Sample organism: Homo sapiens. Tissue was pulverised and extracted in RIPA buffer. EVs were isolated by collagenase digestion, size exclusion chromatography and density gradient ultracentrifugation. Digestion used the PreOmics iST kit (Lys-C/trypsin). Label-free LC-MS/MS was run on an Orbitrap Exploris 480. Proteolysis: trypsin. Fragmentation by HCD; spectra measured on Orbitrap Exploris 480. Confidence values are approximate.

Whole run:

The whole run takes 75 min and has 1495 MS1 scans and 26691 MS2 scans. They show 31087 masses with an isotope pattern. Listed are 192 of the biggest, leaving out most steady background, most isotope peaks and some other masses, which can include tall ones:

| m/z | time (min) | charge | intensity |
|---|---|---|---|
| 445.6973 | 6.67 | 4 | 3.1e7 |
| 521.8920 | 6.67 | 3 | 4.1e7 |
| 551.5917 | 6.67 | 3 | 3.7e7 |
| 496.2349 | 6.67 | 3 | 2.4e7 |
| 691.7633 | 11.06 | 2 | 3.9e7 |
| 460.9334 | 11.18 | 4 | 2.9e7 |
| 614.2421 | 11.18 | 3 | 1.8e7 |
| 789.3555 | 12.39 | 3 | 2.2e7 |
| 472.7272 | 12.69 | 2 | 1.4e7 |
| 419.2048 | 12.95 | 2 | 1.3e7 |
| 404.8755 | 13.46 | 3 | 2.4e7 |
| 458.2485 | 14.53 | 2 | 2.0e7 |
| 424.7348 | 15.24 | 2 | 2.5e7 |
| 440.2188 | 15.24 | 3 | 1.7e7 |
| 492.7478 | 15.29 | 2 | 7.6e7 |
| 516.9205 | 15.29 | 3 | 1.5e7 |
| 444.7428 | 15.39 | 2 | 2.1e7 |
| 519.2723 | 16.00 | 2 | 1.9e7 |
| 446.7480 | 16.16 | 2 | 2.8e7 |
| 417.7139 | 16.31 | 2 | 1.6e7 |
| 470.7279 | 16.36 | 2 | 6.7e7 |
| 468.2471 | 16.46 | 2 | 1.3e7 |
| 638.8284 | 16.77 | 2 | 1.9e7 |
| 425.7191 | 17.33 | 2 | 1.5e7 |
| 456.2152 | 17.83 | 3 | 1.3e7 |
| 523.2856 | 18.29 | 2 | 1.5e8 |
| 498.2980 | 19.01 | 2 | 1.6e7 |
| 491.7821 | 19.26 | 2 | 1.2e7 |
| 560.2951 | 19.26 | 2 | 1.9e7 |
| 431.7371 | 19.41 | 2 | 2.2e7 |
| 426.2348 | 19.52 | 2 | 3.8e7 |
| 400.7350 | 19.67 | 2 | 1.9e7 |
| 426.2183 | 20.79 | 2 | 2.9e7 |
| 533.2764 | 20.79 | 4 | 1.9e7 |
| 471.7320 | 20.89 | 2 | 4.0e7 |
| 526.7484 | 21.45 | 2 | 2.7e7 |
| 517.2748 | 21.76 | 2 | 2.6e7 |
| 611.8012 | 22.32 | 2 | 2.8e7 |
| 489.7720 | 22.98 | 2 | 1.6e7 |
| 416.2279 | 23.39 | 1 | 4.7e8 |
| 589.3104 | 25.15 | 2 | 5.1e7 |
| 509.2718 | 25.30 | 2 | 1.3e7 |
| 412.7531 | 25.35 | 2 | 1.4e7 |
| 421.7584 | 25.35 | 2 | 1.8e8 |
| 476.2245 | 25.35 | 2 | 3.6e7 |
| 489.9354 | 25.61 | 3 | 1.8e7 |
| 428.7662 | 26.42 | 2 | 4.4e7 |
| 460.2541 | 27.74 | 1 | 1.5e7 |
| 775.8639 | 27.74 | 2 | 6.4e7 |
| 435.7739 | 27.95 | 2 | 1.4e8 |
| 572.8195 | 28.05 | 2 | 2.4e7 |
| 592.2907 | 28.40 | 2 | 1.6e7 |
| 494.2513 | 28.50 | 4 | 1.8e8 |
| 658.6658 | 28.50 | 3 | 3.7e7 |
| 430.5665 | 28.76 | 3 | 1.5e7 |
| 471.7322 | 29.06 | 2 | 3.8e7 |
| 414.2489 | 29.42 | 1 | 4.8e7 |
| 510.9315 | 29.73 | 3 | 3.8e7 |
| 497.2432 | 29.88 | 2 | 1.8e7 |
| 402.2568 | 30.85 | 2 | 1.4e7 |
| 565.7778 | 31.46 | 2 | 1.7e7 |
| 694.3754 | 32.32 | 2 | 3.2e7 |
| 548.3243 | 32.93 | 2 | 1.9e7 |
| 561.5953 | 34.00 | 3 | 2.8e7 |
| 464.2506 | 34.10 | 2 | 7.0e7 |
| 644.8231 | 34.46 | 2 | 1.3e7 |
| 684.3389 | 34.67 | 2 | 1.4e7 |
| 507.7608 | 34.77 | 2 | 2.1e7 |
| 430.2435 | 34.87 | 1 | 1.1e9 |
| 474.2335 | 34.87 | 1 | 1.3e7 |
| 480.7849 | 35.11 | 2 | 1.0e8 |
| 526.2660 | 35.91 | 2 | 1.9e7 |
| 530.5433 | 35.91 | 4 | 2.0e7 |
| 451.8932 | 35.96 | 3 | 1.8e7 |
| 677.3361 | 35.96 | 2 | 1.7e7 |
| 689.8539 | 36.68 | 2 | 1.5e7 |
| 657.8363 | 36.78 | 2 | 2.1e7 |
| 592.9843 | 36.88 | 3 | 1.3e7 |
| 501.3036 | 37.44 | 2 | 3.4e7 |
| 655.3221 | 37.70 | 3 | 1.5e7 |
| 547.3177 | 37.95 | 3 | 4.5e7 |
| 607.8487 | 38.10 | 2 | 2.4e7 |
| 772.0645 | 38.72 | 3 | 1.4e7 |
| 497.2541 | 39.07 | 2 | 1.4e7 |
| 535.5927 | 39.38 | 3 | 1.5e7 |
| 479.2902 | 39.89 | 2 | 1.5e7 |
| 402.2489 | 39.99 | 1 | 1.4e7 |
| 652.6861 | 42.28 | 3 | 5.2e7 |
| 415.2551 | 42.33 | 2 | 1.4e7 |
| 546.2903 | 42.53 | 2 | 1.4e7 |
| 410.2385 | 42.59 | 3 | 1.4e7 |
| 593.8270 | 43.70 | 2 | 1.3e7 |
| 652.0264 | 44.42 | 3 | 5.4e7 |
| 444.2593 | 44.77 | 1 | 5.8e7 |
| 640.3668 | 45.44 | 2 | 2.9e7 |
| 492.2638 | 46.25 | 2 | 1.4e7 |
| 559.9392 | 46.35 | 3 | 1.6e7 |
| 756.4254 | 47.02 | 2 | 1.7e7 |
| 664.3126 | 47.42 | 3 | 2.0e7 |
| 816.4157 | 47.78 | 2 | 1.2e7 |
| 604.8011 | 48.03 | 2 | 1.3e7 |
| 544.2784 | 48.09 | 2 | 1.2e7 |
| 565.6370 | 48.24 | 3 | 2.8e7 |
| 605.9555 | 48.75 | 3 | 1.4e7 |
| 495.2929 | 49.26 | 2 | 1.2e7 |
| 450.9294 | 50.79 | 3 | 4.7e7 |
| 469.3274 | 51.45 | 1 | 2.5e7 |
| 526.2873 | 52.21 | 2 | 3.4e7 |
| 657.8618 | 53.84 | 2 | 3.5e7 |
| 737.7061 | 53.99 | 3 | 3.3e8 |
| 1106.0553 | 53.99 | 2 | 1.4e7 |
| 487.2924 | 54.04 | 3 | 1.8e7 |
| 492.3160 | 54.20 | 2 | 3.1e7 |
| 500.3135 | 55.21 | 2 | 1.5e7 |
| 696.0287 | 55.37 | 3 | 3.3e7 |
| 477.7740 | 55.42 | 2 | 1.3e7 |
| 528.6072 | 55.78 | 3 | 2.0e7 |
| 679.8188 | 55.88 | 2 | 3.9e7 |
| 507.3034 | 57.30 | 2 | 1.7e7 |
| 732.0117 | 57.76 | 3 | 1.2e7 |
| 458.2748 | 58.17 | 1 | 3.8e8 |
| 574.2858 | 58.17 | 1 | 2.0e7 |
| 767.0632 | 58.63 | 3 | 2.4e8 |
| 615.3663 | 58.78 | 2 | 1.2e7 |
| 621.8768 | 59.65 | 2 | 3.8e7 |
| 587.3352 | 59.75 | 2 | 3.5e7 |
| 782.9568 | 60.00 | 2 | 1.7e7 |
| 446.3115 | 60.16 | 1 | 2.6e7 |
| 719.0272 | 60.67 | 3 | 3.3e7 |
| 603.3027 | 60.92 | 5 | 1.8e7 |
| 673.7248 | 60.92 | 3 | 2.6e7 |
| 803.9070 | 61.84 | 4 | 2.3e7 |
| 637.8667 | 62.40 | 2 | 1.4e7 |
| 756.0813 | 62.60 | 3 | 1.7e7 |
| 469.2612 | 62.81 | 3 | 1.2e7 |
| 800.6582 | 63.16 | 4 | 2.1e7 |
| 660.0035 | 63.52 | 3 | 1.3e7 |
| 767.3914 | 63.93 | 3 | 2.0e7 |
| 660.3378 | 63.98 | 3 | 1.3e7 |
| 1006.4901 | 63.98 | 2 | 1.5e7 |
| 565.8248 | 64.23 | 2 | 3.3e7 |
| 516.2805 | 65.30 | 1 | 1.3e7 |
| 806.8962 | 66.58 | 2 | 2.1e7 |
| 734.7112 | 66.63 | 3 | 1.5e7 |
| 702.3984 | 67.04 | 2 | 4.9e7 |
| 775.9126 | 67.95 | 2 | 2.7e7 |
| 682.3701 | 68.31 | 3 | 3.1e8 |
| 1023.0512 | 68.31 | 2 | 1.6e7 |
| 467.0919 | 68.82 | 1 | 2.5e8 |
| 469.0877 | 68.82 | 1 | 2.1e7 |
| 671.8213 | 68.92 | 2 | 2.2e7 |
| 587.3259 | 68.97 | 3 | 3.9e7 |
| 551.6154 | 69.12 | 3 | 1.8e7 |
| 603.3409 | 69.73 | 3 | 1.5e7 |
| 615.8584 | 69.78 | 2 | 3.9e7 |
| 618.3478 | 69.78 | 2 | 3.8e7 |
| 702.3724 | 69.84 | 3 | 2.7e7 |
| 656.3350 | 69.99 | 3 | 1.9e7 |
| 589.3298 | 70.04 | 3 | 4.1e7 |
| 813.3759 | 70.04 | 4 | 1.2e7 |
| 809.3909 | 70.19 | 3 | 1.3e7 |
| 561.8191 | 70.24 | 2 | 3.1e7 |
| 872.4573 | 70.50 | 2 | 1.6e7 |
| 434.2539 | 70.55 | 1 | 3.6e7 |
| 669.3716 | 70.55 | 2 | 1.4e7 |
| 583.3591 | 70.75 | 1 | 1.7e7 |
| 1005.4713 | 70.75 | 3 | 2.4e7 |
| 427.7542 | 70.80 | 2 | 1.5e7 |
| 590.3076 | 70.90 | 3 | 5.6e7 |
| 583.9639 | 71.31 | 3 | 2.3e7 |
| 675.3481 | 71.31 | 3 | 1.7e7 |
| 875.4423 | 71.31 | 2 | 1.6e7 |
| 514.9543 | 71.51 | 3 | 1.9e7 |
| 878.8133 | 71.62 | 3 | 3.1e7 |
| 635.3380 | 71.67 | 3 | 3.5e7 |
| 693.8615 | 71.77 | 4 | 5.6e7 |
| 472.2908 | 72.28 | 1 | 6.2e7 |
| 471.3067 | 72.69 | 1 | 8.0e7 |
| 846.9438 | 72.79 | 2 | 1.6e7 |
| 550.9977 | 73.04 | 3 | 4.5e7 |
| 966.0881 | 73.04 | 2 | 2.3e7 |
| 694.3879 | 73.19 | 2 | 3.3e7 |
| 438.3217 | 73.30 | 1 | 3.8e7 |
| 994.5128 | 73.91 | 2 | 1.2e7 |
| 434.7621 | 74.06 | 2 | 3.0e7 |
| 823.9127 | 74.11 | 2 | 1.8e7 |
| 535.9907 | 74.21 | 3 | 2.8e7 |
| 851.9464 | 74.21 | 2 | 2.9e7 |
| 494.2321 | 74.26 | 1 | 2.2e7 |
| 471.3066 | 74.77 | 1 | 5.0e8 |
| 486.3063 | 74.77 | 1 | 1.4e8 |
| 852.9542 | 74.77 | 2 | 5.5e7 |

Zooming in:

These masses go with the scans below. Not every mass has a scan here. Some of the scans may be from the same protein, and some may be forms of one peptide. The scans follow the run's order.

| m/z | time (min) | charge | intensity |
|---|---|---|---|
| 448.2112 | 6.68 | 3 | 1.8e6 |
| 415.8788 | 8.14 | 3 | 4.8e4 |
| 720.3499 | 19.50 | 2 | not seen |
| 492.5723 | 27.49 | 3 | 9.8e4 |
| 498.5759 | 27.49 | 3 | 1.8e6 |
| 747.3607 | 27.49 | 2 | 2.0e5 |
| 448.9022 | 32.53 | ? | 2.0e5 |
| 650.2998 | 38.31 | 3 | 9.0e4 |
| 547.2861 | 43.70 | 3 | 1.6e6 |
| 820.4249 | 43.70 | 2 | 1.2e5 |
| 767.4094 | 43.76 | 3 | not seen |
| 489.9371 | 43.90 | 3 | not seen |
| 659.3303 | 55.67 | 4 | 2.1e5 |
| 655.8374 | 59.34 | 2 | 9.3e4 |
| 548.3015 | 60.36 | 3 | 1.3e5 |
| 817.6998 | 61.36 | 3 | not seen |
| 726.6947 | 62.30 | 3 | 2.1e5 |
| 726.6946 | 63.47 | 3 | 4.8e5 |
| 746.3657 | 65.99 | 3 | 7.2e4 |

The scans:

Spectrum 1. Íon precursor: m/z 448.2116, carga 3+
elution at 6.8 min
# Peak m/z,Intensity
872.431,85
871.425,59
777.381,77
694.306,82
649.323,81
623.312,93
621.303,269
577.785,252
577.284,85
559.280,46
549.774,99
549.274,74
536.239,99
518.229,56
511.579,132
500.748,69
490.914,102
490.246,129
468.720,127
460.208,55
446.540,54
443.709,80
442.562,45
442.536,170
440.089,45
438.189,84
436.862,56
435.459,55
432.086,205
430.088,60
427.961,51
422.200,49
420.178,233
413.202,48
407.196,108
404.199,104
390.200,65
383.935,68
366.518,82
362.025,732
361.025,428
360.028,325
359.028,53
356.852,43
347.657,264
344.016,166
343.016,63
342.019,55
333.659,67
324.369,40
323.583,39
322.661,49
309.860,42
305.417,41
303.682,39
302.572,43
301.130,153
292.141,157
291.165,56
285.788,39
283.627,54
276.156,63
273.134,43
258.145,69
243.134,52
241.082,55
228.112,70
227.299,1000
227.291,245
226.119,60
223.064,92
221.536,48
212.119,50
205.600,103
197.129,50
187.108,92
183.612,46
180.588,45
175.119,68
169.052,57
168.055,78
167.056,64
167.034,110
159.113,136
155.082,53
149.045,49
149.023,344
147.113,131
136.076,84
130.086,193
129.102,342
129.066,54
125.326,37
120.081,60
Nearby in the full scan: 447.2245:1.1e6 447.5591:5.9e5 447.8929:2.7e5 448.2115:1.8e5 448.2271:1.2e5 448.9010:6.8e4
Best hit: HYHQQIEMEK (prob. 99%)
Protein: Sushi domain-containing protein 5 (SUSD5, O60279)
Marked peaks:
147.113  y1+
276.156  y2+
407.196  y3+
536.239  y4+
649.323  y5+
777.381  y6+
301.130  b2+
438.189  b3+
283.627  b4++
694.306  b5+
347.657  b5++
404.199  b6++
468.720  b7++
129.102  y1-H2O+
130.086  y1-NH3+
258.145  y2-H2O+
518.229  y4-H2O+
420.178  b3-H2O+
460.208  b7-NH3++
273.134  a2+
442.536  p-NH3+++
136.076  imm(Y)

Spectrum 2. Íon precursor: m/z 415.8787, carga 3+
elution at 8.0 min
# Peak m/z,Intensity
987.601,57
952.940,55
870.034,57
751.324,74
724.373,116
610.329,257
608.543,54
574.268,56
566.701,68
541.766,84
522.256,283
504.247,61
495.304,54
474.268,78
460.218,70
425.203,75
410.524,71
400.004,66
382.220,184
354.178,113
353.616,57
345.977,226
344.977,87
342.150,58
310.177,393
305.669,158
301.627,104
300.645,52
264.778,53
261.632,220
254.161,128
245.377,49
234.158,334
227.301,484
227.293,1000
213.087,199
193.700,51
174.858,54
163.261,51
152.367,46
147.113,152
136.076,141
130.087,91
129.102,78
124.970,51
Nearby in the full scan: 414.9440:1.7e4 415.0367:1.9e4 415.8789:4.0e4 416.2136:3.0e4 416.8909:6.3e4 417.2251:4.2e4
Best hit: PRQIDNPDYK (prob. 99%)
Protein: Calreticulin (CALR, P27797)
Marked peaks:
147.113  y1+
310.177  y2+
425.203  y3+
522.256  y4+
261.632  y4++
751.324  y6+
254.161  b2+
382.220  b3+
495.304  b4+
610.329  b5+
305.669  b5++
724.373  b6+
129.102  y1-H2O+
130.087  y1-NH3+
504.247  y4-H2O+
354.178  b6-NH3++
460.218  b8-NH3++
213.087  int PD
136.076  imm(Y)

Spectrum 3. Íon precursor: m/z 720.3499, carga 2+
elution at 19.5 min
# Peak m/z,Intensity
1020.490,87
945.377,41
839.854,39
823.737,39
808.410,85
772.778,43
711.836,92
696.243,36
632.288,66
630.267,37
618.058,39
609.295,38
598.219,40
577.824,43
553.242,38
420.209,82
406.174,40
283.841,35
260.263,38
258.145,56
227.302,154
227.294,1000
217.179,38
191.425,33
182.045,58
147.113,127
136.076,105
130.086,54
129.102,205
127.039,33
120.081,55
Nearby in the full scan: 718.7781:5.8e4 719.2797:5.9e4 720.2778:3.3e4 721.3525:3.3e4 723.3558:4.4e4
Best hit: YNRFLNPDGSEK (prob. 90%)
Protein: Prostacyclin synthase (PTGIS, Q16647)
Marked peaks:
147.113  y1+
420.209  y4+
632.288  y6+
808.410  b6+
1020.490  b8+
129.102  y1-H2O+
130.086  y1-NH3+
258.145  y2-H2O+
711.836  p-NH3++
120.081  imm(F)
136.076  imm(Y)

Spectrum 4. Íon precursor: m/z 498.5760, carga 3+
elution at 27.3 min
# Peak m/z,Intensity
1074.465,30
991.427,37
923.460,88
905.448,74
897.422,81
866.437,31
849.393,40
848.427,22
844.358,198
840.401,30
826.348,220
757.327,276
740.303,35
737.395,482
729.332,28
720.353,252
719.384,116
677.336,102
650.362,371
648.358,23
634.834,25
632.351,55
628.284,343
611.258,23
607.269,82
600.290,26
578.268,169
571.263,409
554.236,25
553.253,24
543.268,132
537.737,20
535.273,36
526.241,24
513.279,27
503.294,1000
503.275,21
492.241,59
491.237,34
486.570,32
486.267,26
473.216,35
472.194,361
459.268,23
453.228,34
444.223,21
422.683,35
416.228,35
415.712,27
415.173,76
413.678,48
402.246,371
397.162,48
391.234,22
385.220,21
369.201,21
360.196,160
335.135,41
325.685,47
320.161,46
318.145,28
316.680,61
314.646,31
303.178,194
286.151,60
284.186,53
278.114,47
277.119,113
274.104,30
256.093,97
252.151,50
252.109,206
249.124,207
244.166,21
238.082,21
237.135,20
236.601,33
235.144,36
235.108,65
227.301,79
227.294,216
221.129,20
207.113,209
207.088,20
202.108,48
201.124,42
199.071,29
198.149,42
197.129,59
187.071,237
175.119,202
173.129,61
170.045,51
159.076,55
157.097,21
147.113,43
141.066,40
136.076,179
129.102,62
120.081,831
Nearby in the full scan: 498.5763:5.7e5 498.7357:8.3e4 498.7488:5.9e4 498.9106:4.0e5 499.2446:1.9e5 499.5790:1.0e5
Best hit: HNYGVGESFTVQR (prob. 99%)
Protein: HLA class II histocompatibility antigen, DR beta 3 chain (HLA-DRB3, P79483) (or a close relative)
Marked peaks:
175.119  y1+
303.178  y2+
402.246  y3+
503.294  y4+
252.151  y4++
650.362  y5+
325.685  y5++
737.395  y6+
369.201  y6++
866.437  y7+
923.460  y8+
252.109  b2+
415.173  b3+
472.194  b4+
236.601  b4++
571.263  b5+
628.284  b6+
314.646  b6++
757.327  b7+
844.358  b8+
422.683  b8++
991.427  b9+
286.151  y2-NH3+
385.220  y3-NH3+
486.267  y4-NH3+
632.351  y5-H2O+
316.680  y5-H2O++
719.384  y6-H2O+
360.196  y6-H2O++
848.427  y7-H2O+
905.448  y8-H2O+
453.228  y8-H2O++
397.162  b3-H2O+
553.253  b5-H2O+
554.236  b5-NH3+
611.258  b6-NH3+
740.303  b7-NH3+
826.348  b8-H2O+
413.678  b8-H2O++
1074.465  b10-H2O+
537.737  b10-H2O++
543.268  a5+
600.290  a6+
729.332  a7+
129.102  int GV-CO
157.097  int GV
159.076  int GE-CO
173.129  int TV-CO
187.071  int GE
201.124  int TV
207.113  int SF-CO
221.129  int FT-CO
235.108  int SF
249.124  int FT
256.093  int GES-H2O
274.104  int GES
278.114  int NY
320.161  int YGV
335.135  int NYG
120.081  imm(F)
136.076  imm(Y)

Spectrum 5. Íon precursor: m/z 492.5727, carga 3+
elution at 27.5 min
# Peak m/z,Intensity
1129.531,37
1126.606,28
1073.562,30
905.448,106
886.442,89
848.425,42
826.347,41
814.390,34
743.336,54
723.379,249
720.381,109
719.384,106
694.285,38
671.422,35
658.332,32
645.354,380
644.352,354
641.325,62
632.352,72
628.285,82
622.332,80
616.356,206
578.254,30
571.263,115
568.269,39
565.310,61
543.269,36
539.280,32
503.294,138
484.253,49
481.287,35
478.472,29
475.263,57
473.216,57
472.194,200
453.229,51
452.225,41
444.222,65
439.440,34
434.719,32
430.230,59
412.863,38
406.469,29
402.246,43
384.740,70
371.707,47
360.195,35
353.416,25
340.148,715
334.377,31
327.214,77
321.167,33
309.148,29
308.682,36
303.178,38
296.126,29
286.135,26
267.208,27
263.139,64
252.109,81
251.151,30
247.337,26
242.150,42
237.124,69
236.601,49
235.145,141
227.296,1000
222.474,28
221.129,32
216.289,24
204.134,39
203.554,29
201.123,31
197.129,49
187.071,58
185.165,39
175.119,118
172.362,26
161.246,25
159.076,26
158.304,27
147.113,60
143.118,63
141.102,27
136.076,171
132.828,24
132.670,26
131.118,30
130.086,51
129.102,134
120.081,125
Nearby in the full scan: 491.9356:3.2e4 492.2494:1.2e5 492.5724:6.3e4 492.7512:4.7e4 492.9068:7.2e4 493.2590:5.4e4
Compared with scan 4, this peptide measures about 18.01 Da lighter. Shared peaks include that scan's b4+, b4++, b5+, b6+, y1+, y2+, y3+ and y4+. Shifted by that mass, divided by the ion's charge: scan 4's b8+ to 826.347, y6+ to 719.384, y6++ to 360.195, y7+ to 848.425, y8+ to 905.448.
Best hit: HNYGVGES[Dehydrated]FTVQR (prob. 75%)
Protein: HLA class II histocompatibility antigen, DR beta 3 chain (HLA-DRB3, P79483) (or a close relative), if the peptide is right
Marked peaks:
175.119  y1+
303.178  y2+
402.246  y3+
503.294  y4+
719.384  y6+
360.195  y6++
848.425  y7+
905.448  y8+
453.229  y8++
252.109  b2+
472.194  b4+
236.601  b4++
571.263  b5+
286.135  b5++
628.285  b6+
826.347  b8+
632.352  y5-H2O+
444.222  y8-H2O++
543.269  a5+
120.081  imm(F)
136.076  imm(Y)

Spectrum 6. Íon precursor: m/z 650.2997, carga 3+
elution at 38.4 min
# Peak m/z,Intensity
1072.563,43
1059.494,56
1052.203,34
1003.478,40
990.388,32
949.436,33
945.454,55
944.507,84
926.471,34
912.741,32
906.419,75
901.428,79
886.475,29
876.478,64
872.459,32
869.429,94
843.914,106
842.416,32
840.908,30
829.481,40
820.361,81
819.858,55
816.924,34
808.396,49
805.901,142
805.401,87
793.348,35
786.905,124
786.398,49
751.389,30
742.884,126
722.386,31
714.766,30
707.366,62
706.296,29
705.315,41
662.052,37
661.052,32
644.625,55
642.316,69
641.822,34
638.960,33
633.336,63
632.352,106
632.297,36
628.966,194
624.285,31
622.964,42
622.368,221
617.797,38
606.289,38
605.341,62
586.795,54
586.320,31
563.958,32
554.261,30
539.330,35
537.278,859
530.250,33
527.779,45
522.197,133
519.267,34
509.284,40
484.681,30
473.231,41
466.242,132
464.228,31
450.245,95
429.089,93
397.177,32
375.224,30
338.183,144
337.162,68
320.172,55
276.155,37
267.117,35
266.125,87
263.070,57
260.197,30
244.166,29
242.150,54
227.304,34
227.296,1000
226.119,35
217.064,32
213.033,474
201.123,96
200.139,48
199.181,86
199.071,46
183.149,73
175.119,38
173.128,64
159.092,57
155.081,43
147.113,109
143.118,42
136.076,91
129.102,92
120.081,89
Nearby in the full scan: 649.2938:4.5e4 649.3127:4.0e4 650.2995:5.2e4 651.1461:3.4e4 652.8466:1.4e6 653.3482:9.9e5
Best hit: M[Oxidation]DDSALQLNHTANEFAR (prob. 90%)
Protein: Sorting nexin-18 (SNX18, Q96RF0)
Marked peaks:
175.119  y1+
808.396  y7+
945.454  y8+
473.231  y8++
1059.494  y9+
530.250  y9++
586.795  y10++
707.366  y12++
742.884  y13++
786.398  y14++
843.914  y15++
901.428  y16++
263.070  b2+
464.228  y8-H2O++
641.822  y11-H2O++
642.316  y11-NH3++
199.071  b2-CH4SO+
705.315  b13-H2O++
628.966  p-CH4SO+++
644.625  p-NH3+++
120.081  imm(F)

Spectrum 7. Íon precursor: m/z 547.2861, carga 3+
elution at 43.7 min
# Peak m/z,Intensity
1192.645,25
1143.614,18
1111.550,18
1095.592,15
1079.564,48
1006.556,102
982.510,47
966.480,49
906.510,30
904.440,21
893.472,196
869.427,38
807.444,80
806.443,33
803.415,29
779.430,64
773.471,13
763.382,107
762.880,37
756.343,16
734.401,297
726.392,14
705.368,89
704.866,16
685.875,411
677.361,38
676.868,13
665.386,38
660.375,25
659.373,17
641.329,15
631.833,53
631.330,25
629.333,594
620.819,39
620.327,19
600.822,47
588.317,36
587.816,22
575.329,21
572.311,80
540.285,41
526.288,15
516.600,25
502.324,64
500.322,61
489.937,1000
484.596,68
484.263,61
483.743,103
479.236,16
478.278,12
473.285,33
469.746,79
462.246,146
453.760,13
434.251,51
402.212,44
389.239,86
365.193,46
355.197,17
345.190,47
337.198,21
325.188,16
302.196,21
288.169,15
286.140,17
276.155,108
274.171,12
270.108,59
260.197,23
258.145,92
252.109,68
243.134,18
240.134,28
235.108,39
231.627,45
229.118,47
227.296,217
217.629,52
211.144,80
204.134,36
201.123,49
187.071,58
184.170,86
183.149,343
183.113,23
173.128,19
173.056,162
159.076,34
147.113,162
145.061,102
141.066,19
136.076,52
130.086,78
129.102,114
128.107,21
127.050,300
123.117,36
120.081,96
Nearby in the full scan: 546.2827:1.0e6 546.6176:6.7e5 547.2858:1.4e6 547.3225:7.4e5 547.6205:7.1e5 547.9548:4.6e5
Best hit: GDPIGGHINNYLLEK (prob. 99%)
Protein: Unconventional myosin-Id (MYO1D, O94832)
Marked peaks:
147.113  y1+
276.155  y2+
389.239  y3+
502.324  y4+
665.386  y5+
779.430  y6+
893.472  y7+
1006.556  y8+
1143.614  y9+
572.311  y9++
600.822  y10++
629.333  y11++
685.875  y12++
734.401  y13++
489.937  y13+++
173.056  b2+
270.108  b3+
129.102  y1-H2O+
130.086  y1-NH3+
258.145  y2-H2O+
620.327  y11-H2O++
620.819  y11-NH3++
676.868  y12-H2O++
677.361  y12-NH3++
145.061  a2+
252.109  int GGH
325.188  int PIGG
365.193  int HIN
462.246  int PIGGH
479.236  int HINN
575.329  int PIGGHI
136.076  imm(Y)

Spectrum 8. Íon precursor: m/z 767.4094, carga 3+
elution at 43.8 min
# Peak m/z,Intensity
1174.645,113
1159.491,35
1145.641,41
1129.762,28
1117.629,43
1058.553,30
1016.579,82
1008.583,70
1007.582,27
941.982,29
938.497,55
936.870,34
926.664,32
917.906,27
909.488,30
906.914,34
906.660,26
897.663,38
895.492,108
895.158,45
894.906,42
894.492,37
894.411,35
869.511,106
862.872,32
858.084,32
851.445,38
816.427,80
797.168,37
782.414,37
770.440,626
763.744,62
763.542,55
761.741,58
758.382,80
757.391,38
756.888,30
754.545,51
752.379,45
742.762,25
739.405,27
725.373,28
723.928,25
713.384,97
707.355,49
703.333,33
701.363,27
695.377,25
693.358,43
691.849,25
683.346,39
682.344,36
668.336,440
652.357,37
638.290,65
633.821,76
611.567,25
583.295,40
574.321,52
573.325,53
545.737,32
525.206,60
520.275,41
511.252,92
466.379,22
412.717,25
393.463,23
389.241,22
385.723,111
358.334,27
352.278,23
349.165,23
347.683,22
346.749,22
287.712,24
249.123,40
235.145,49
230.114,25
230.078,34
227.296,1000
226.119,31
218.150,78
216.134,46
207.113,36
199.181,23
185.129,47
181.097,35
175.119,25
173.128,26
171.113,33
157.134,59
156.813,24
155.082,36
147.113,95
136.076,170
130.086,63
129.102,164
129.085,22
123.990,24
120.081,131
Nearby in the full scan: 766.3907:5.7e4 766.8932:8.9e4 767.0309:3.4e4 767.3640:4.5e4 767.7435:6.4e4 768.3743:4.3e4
Best hit: LASKPDTPQTSGTFVPVANELK (prob. 99%)
Protein: Unconventional myosin-Id (MYO1D, O94832)
Marked peaks:
147.113  y1+
389.241  y3+
574.321  y5+
770.440  y7+
385.723  y7++
869.511  y8+
1016.579  y9+
1117.629  y10+
1174.645  y11+
1058.553  y20++
185.129  b2+
713.384  b7+
938.497  b9+
520.275  b10++
129.102  y1-H2O+
130.086  y1-NH3+
941.982  y18-H2O++
695.377  b7-H2O+
583.295  b12-H2O++
633.821  b13-H2O++
707.355  b14-H2O++
756.888  b15-H2O++
157.134  a2+
761.741  p-NH3+++
511.252  int PVANE
120.081  imm(F)
757.391  b15-H2O++ iso1

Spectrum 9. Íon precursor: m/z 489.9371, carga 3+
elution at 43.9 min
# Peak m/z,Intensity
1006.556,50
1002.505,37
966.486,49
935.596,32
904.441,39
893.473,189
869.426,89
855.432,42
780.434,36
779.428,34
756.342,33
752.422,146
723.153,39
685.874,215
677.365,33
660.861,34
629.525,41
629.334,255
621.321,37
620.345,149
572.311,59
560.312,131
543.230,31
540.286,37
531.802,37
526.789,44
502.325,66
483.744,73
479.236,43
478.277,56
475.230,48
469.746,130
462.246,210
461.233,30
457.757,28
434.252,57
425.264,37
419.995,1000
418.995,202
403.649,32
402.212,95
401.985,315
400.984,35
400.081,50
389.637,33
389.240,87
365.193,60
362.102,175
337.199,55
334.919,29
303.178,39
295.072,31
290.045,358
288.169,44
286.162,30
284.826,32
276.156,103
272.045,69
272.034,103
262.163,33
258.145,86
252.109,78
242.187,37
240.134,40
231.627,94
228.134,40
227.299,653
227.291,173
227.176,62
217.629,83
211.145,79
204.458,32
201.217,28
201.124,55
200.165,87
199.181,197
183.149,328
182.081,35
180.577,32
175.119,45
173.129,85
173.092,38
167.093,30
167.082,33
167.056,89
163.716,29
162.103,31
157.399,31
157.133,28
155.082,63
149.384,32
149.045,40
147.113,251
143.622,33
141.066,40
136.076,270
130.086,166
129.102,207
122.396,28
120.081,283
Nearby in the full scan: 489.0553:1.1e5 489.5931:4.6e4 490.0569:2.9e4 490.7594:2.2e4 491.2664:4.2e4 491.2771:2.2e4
Compared with scan 7, this peptide measures about 172.05 Da lighter. Recurring here: scan 7's y3+, y4+, y6+, y7+, y8+, y9++, y11++ and y12++.
Best hit: PIGGHINNYLLEK (prob. 99%)
Protein: Unconventional myosin-Id (MYO1D, O94832)
Marked peaks:
147.113  y1+
276.156  y2+
389.240  y3+
502.325  y4+
779.428  y6+
893.473  y7+
1006.556  y8+
572.311  y9++
629.334  y11++
685.874  y12++
211.145  b2+
462.246  b5+
231.627  b5++
288.169  b6++
402.212  b8++
966.486  b9+
483.744  b9++
540.286  b10++
129.102  y1-H2O+
130.086  y1-NH3+
258.145  y2-H2O+
677.365  y12-NH3++
475.230  b9-NH3++
183.149  a2+
434.252  a5+
228.134  int IGG
252.109  int GGH
365.193  int HIN
479.236  int HINN
136.076  imm(Y)

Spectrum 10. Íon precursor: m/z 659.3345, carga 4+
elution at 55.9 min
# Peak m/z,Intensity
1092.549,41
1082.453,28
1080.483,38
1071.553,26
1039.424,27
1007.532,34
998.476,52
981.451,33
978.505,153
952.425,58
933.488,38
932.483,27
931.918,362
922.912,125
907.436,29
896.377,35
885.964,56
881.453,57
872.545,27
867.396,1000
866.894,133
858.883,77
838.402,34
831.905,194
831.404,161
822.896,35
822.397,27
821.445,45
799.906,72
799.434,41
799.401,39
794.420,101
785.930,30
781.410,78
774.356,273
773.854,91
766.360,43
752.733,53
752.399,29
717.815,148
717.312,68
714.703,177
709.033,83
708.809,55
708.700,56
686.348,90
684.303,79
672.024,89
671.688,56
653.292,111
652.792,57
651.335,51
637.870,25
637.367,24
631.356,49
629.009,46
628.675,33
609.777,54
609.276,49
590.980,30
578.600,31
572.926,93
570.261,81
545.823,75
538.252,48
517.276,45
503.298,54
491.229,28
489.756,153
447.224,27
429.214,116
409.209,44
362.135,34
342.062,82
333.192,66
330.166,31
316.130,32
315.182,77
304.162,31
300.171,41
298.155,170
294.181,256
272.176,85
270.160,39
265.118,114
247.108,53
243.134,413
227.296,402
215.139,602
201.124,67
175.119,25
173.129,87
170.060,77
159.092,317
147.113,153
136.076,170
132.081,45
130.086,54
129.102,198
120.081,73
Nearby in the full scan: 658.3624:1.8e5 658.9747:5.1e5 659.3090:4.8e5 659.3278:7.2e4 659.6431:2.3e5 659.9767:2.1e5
Best hit: EYSIEEIEAGRIPNPHLGPVEER (prob. 90%)
Protein: Dysferlin (DYSF, O75923)
Marked peaks:
175.119  y1+
304.162  y2+
686.348  y6+
799.434  y7+
517.276  y9++
785.930  y14++
821.445  y15++
885.964  y16++
590.980  y16+++
628.675  y17+++
671.688  y18+++
1071.553  y19++
714.703  y19+++
752.399  y20+++
781.410  y21+++
362.135  b3-H2O+
1092.549  b20-H2O++
265.118  a2+
136.076  imm(Y)
629.009  y17+++ iso1
672.024  y18+++ iso1
752.733  y20+++ iso1
Probably co-isolated: IEWLESHQDADIEDFK [z=3] - y1+ 147.113, b2+ 243.134, y2+ 294.181, y3+ 409.209, b3+ 429.214, y4+ 538.252, y5+ 651.335, y6+ 766.360, y8+ 952.425, y9+ 1080.483

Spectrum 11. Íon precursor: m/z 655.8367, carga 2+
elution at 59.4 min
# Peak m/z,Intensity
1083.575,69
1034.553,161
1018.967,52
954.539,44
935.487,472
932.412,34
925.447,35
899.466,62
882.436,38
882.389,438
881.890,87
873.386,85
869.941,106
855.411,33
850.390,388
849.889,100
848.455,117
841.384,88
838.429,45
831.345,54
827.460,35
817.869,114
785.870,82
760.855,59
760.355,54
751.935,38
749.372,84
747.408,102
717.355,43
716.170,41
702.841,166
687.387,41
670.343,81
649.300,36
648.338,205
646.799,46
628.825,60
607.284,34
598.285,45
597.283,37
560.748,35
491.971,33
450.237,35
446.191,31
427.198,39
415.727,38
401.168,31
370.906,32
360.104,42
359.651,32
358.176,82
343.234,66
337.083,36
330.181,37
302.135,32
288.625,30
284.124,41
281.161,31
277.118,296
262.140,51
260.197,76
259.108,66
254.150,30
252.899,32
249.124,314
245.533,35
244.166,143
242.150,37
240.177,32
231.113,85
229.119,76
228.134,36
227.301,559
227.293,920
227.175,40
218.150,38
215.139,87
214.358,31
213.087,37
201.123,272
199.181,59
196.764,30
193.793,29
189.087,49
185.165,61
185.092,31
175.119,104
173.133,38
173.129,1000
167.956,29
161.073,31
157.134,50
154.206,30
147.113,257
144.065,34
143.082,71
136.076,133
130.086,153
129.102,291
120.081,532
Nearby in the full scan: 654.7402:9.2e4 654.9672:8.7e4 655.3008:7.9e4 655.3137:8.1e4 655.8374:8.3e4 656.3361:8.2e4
Best hit: EFVSTVMEQLK (prob. 99%)
Protein: Integrin alpha-M (ITGAM, P11215)
Marked peaks:
147.113  y1+
260.197  y2+
648.338  y5+
747.408  y6+
848.455  y7+
935.487  y8+
1034.553  y9+
277.118  b2+
129.102  y1-H2O+
130.086  y1-NH3+
415.727  y7-H2O++
259.108  b2-H2O+
358.176  b3-H2O+
249.124  a2+
120.081  imm(F)

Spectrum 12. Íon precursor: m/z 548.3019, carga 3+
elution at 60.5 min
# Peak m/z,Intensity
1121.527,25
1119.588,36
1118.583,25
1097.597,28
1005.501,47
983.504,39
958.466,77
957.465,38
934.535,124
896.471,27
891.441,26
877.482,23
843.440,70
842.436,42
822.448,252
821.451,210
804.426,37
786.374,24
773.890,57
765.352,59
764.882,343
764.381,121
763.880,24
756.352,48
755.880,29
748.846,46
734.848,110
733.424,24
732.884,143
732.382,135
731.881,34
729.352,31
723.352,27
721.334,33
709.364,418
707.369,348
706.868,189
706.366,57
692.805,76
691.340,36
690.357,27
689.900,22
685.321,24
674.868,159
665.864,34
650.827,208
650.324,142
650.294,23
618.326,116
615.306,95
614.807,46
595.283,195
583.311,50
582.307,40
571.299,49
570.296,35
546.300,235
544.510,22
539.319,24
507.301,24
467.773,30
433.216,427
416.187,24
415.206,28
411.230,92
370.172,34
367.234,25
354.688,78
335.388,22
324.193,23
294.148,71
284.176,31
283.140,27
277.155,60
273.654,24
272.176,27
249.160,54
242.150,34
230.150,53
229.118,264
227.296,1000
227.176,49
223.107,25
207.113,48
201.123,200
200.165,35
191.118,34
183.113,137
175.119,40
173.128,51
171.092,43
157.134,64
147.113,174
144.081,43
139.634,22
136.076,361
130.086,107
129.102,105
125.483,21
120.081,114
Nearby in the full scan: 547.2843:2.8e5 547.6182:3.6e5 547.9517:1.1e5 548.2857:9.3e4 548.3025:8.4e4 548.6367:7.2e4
Best hit: PGQSPQLLIYLGSNR (prob. 99%)
Protein: Immunoglobulin kappa variable 2D-28 (IGKV2D-28, P01615)
Marked peaks:
175.119  y1+
433.216  y4+
546.300  y5+
273.654  y5++
709.364  y6+
822.448  y7+
283.140  b3+
370.172  b4+
595.283  b6+
821.451  b8+
934.535  b9+
1097.597  b10+
415.206  y4-H2O+
416.187  y4-NH3+
690.357  b7-H2O+
691.340  b7-NH3+
804.426  b8-NH3+
136.076  imm(Y)

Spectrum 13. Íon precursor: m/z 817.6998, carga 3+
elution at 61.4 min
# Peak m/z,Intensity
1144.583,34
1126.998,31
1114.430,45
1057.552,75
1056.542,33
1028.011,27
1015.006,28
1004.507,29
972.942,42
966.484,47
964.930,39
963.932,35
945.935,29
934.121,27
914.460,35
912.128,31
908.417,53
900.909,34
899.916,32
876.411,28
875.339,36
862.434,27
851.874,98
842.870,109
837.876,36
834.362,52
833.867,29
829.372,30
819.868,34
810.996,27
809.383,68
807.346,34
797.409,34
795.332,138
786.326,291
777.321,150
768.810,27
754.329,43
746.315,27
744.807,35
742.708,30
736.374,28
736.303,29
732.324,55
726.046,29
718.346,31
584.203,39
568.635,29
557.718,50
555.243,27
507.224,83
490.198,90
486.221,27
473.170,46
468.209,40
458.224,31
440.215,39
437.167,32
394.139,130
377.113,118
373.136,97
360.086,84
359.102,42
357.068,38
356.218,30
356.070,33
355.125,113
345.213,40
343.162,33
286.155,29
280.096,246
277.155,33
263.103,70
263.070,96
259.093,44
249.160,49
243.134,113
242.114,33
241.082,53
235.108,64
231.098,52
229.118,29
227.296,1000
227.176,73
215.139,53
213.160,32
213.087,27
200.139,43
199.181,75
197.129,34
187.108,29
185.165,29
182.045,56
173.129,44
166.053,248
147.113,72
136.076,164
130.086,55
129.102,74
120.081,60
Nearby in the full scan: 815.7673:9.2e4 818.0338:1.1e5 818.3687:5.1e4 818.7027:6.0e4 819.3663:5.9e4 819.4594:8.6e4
Best hit: EENLSMHQM[Dioxidation]LDQTLLELNNM[Oxidation] (prob. 65%); or EENLSM[Dioxidation]HQMLDQTLLELNNM[Oxidation] (prob. 20%)
Protein: a variant or close relative of Isoform 2 of Tropomyosin beta chain (TPM2, P07951-2)
Marked peaks, taking the likeliest candidate:
166.053  y1+
280.096  y2+
394.139  y3+
507.224  y4+
862.434  y7+
259.093  b2+
373.136  b3+
486.221  b4+
744.807  b12++
795.332  b13++
851.874  b14++
908.417  b15++
972.942  b16++
263.070  y2-NH3+
377.113  y3-NH3+
490.198  y4-NH3+
732.324  y6-NH3+
241.082  b2-H2O+
355.125  b3-H2O+
468.209  b4-H2O+
555.243  b5-H2O+
1114.430  b9-H2O+
557.718  b9-H2O++
736.303  b12-NH3++
786.326  b13-H2O++
842.870  b14-H2O++
963.932  b16-H2O++
231.098  a2+
458.224  a4+
356.218  int LLE

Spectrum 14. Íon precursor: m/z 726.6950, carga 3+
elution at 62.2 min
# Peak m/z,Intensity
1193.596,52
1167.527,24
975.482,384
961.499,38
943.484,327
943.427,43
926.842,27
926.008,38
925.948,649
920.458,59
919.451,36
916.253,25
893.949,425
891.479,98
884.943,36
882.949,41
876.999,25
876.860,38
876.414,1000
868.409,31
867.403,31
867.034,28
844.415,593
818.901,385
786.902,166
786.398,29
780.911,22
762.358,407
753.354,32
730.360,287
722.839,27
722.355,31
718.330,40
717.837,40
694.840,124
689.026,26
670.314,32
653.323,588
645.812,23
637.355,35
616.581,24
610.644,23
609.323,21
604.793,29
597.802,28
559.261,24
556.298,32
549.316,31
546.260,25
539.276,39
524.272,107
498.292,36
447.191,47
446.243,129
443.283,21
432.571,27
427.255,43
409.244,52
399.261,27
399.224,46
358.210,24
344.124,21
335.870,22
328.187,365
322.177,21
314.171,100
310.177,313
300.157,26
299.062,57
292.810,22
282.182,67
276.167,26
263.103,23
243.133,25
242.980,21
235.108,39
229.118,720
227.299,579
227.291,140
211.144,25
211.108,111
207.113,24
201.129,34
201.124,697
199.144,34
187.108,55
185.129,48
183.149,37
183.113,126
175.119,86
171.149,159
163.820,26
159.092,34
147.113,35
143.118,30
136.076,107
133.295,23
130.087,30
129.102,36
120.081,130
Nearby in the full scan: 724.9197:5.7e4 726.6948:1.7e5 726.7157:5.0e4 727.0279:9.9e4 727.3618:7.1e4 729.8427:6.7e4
Best hit: EVVVDLAM[Oxidation]PMADGREFNLR (prob. 99%)
Protein: Prostacyclin synthase (PTGIS, Q16647)
Marked peaks:
175.119  y1+
549.316  y4+
891.479  y7+
446.243  y7++
539.276  y9++
604.793  y10++
653.323  y11++
762.358  y13++
818.901  y14++
876.414  y15++
925.948  y16++
975.482  y17++
229.118  b2+
328.187  b3+
427.255  b4+
717.837  y12-H2O++
718.330  y12-NH3++
730.360  y13-CH4SO++
753.354  y13-H2O++
786.902  y14-CH4SO++
844.415  y15-CH4SO++
867.403  y15-H2O++
893.949  y16-CH4SO++
943.484  y17-CH4SO++
211.108  b2-H2O+
310.177  b3-H2O+
409.244  b4-H2O+
524.272  b5-H2O+
637.355  b6-H2O+
201.124  a2+
399.261  a4+
171.149  int VV-CO
185.129  int LA
199.144  int VV
300.157  int DLA
314.171  int VVD
399.224  int VDLA
447.191  int DLAM[Oxidation]
120.081  imm(F)

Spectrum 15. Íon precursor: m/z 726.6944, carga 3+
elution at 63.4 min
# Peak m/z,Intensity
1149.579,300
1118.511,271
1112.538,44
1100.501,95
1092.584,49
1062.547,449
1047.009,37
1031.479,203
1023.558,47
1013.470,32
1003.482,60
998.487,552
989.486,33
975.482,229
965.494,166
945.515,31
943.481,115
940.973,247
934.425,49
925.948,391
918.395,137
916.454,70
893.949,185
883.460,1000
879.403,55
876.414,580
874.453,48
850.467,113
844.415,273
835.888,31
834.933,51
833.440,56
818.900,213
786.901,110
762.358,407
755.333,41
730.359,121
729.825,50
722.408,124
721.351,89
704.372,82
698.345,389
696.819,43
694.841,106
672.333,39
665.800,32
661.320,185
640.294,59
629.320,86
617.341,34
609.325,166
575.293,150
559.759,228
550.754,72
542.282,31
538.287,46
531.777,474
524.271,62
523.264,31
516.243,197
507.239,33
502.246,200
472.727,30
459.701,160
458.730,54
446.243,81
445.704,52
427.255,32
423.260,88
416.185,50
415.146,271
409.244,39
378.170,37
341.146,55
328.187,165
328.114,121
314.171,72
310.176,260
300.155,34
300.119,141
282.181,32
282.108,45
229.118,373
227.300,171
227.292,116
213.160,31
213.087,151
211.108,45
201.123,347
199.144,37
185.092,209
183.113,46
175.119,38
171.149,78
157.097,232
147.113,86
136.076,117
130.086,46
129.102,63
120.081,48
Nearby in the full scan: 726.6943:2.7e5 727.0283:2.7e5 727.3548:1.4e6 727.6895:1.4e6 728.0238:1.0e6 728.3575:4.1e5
The same precursor as scan 14. A modification may sit on another residue here, which would move the fragments between the two sites. Recurring here: that scan's b4+, y1+, y7++, y13++, y14++, y15++, y16++ and y17++.
Best hit: EVVVDLAMPM[Oxidation]ADGREFNLR (prob. 85%)
Protein: Prostacyclin synthase (PTGIS, Q16647)
Marked peaks:
175.119  y1+
446.243  y7++
661.320  y11++
762.358  y13++
818.900  y14++
876.414  y15++
925.948  y16++
975.482  y17++
229.118  b2+
328.187  b3+
427.255  b4+
542.282  b5+
874.453  y7-NH3+
989.486  y8-NH3+
629.320  y11-CH4SO++
730.359  y13-CH4SO++
786.901  y14-CH4SO++
844.415  y15-CH4SO++
893.949  y16-CH4SO++
943.481  y17-CH4SO++
211.108  b2-H2O+
310.176  b3-H2O+
409.244  b4-H2O+
524.271  b5-H2O+
201.123  a2+
300.155  int DLA
314.171  int VVD
120.081  imm(F)

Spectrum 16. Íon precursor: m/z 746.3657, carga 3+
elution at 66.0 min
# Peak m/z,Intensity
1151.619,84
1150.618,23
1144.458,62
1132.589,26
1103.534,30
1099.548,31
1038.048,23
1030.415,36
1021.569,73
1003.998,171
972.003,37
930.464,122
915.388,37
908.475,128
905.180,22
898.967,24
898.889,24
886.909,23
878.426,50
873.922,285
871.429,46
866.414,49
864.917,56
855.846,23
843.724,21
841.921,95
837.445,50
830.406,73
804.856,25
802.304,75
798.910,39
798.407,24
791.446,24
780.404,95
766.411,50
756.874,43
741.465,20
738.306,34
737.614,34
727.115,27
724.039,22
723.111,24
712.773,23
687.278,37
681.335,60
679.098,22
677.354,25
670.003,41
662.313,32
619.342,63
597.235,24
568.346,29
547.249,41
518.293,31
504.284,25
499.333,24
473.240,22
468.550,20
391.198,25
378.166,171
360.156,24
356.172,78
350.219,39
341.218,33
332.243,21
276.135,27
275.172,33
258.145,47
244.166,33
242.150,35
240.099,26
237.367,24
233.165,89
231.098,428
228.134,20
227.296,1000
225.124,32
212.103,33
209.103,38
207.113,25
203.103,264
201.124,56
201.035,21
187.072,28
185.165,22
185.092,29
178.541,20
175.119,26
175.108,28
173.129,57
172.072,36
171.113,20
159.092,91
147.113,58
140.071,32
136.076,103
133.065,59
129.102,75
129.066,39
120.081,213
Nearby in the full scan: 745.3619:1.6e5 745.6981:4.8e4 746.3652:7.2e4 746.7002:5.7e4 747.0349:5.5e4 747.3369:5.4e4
Best hit: TEFLSFM[Oxidation]NTELAAFTKN[Deamidated]QK (prob. 95%)
Protein: Protein S100-A11 (S100A11, P31949)
Marked peaks:
147.113  y1+
275.172  y2+
518.293  y4+
619.342  y5+
766.411  y6+
837.445  y7+
1021.569  y9+
1150.618  y10+
756.874  y13++
830.406  y14++
873.922  y15++
930.464  y16++
1003.998  y17++
231.098  b2+
378.166  b3+
129.102  y1-H2O+
258.145  y2-NH3+
798.407  y14-CH4SO++
841.921  y15-CH4SO++
864.917  y15-H2O++
972.003  y17-CH4SO++
360.156  b3-H2O+
473.240  b4-H2O+
203.103  a2+
391.198  int AAFT
120.081  imm(F)
798.910  y14-CH4SO++ iso1

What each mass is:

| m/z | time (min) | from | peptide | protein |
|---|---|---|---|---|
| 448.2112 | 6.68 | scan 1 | HYHQQIEMEK | SUSD5 |
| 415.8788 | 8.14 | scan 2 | PRQIDNPDYK | CALR |
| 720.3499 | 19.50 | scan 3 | YNRFLNPDGSEK | PTGIS |
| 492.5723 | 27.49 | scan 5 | HNYGVGES[Dehydrated]FTVQR (uncertain) | HLA-DRB3 (or a close relative), if the peptide is right |
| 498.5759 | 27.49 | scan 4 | HNYGVGESFTVQR | HLA-DRB3 (or a close relative) |
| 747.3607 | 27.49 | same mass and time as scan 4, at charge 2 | HNYGVGESFTVQR | HLA-DRB3 (or a close relative) |
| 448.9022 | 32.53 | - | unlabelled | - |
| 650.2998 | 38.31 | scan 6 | M[Oxidation]DDSALQLNHTANEFAR | SNX18 |
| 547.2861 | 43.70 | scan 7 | GDPIGGHINNYLLEK | MYO1D |
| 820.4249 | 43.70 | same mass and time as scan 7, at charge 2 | GDPIGGHINNYLLEK | MYO1D |
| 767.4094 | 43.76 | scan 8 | LASKPDTPQTSGTFVPVANELK | MYO1D |
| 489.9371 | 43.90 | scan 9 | PIGGHINNYLLEK | MYO1D |
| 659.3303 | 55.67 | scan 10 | EYSIEEIEAGRIPNPHLGPVEER | DYSF |
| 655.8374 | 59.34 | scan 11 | EFVSTVMEQLK | ITGAM |
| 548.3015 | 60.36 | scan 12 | PGQSPQLLIYLGSNR | IGKV2D-28 |
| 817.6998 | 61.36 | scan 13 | EENLSMHQM[Dioxidation]LDQTLLELNNM[Oxidation] (site uncertain) | a variant or close relative of TPM2 |
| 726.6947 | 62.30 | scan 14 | EVVVDLAM[Oxidation]PMADGREFNLR | PTGIS |
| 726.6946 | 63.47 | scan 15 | EVVVDLAMPM[Oxidation]ADGREFNLR | PTGIS |
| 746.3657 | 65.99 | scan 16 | TEFLSFM[Oxidation]NTELAAFTKN[Deamidated]QK | S100A11 |

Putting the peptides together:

- Scans 3, 14 and 15: 2 peptides of Prostacyclin synthase (PTGIS, Q16647). These scans cover residues 360-378 and 406-417 of its 500 residues.
- Scans 7, 8 and 9: 3 peptides of Unconventional myosin-Id (MYO1D, O94832). These scans cover residues 174-188 and 828-849 of its 1006 residues.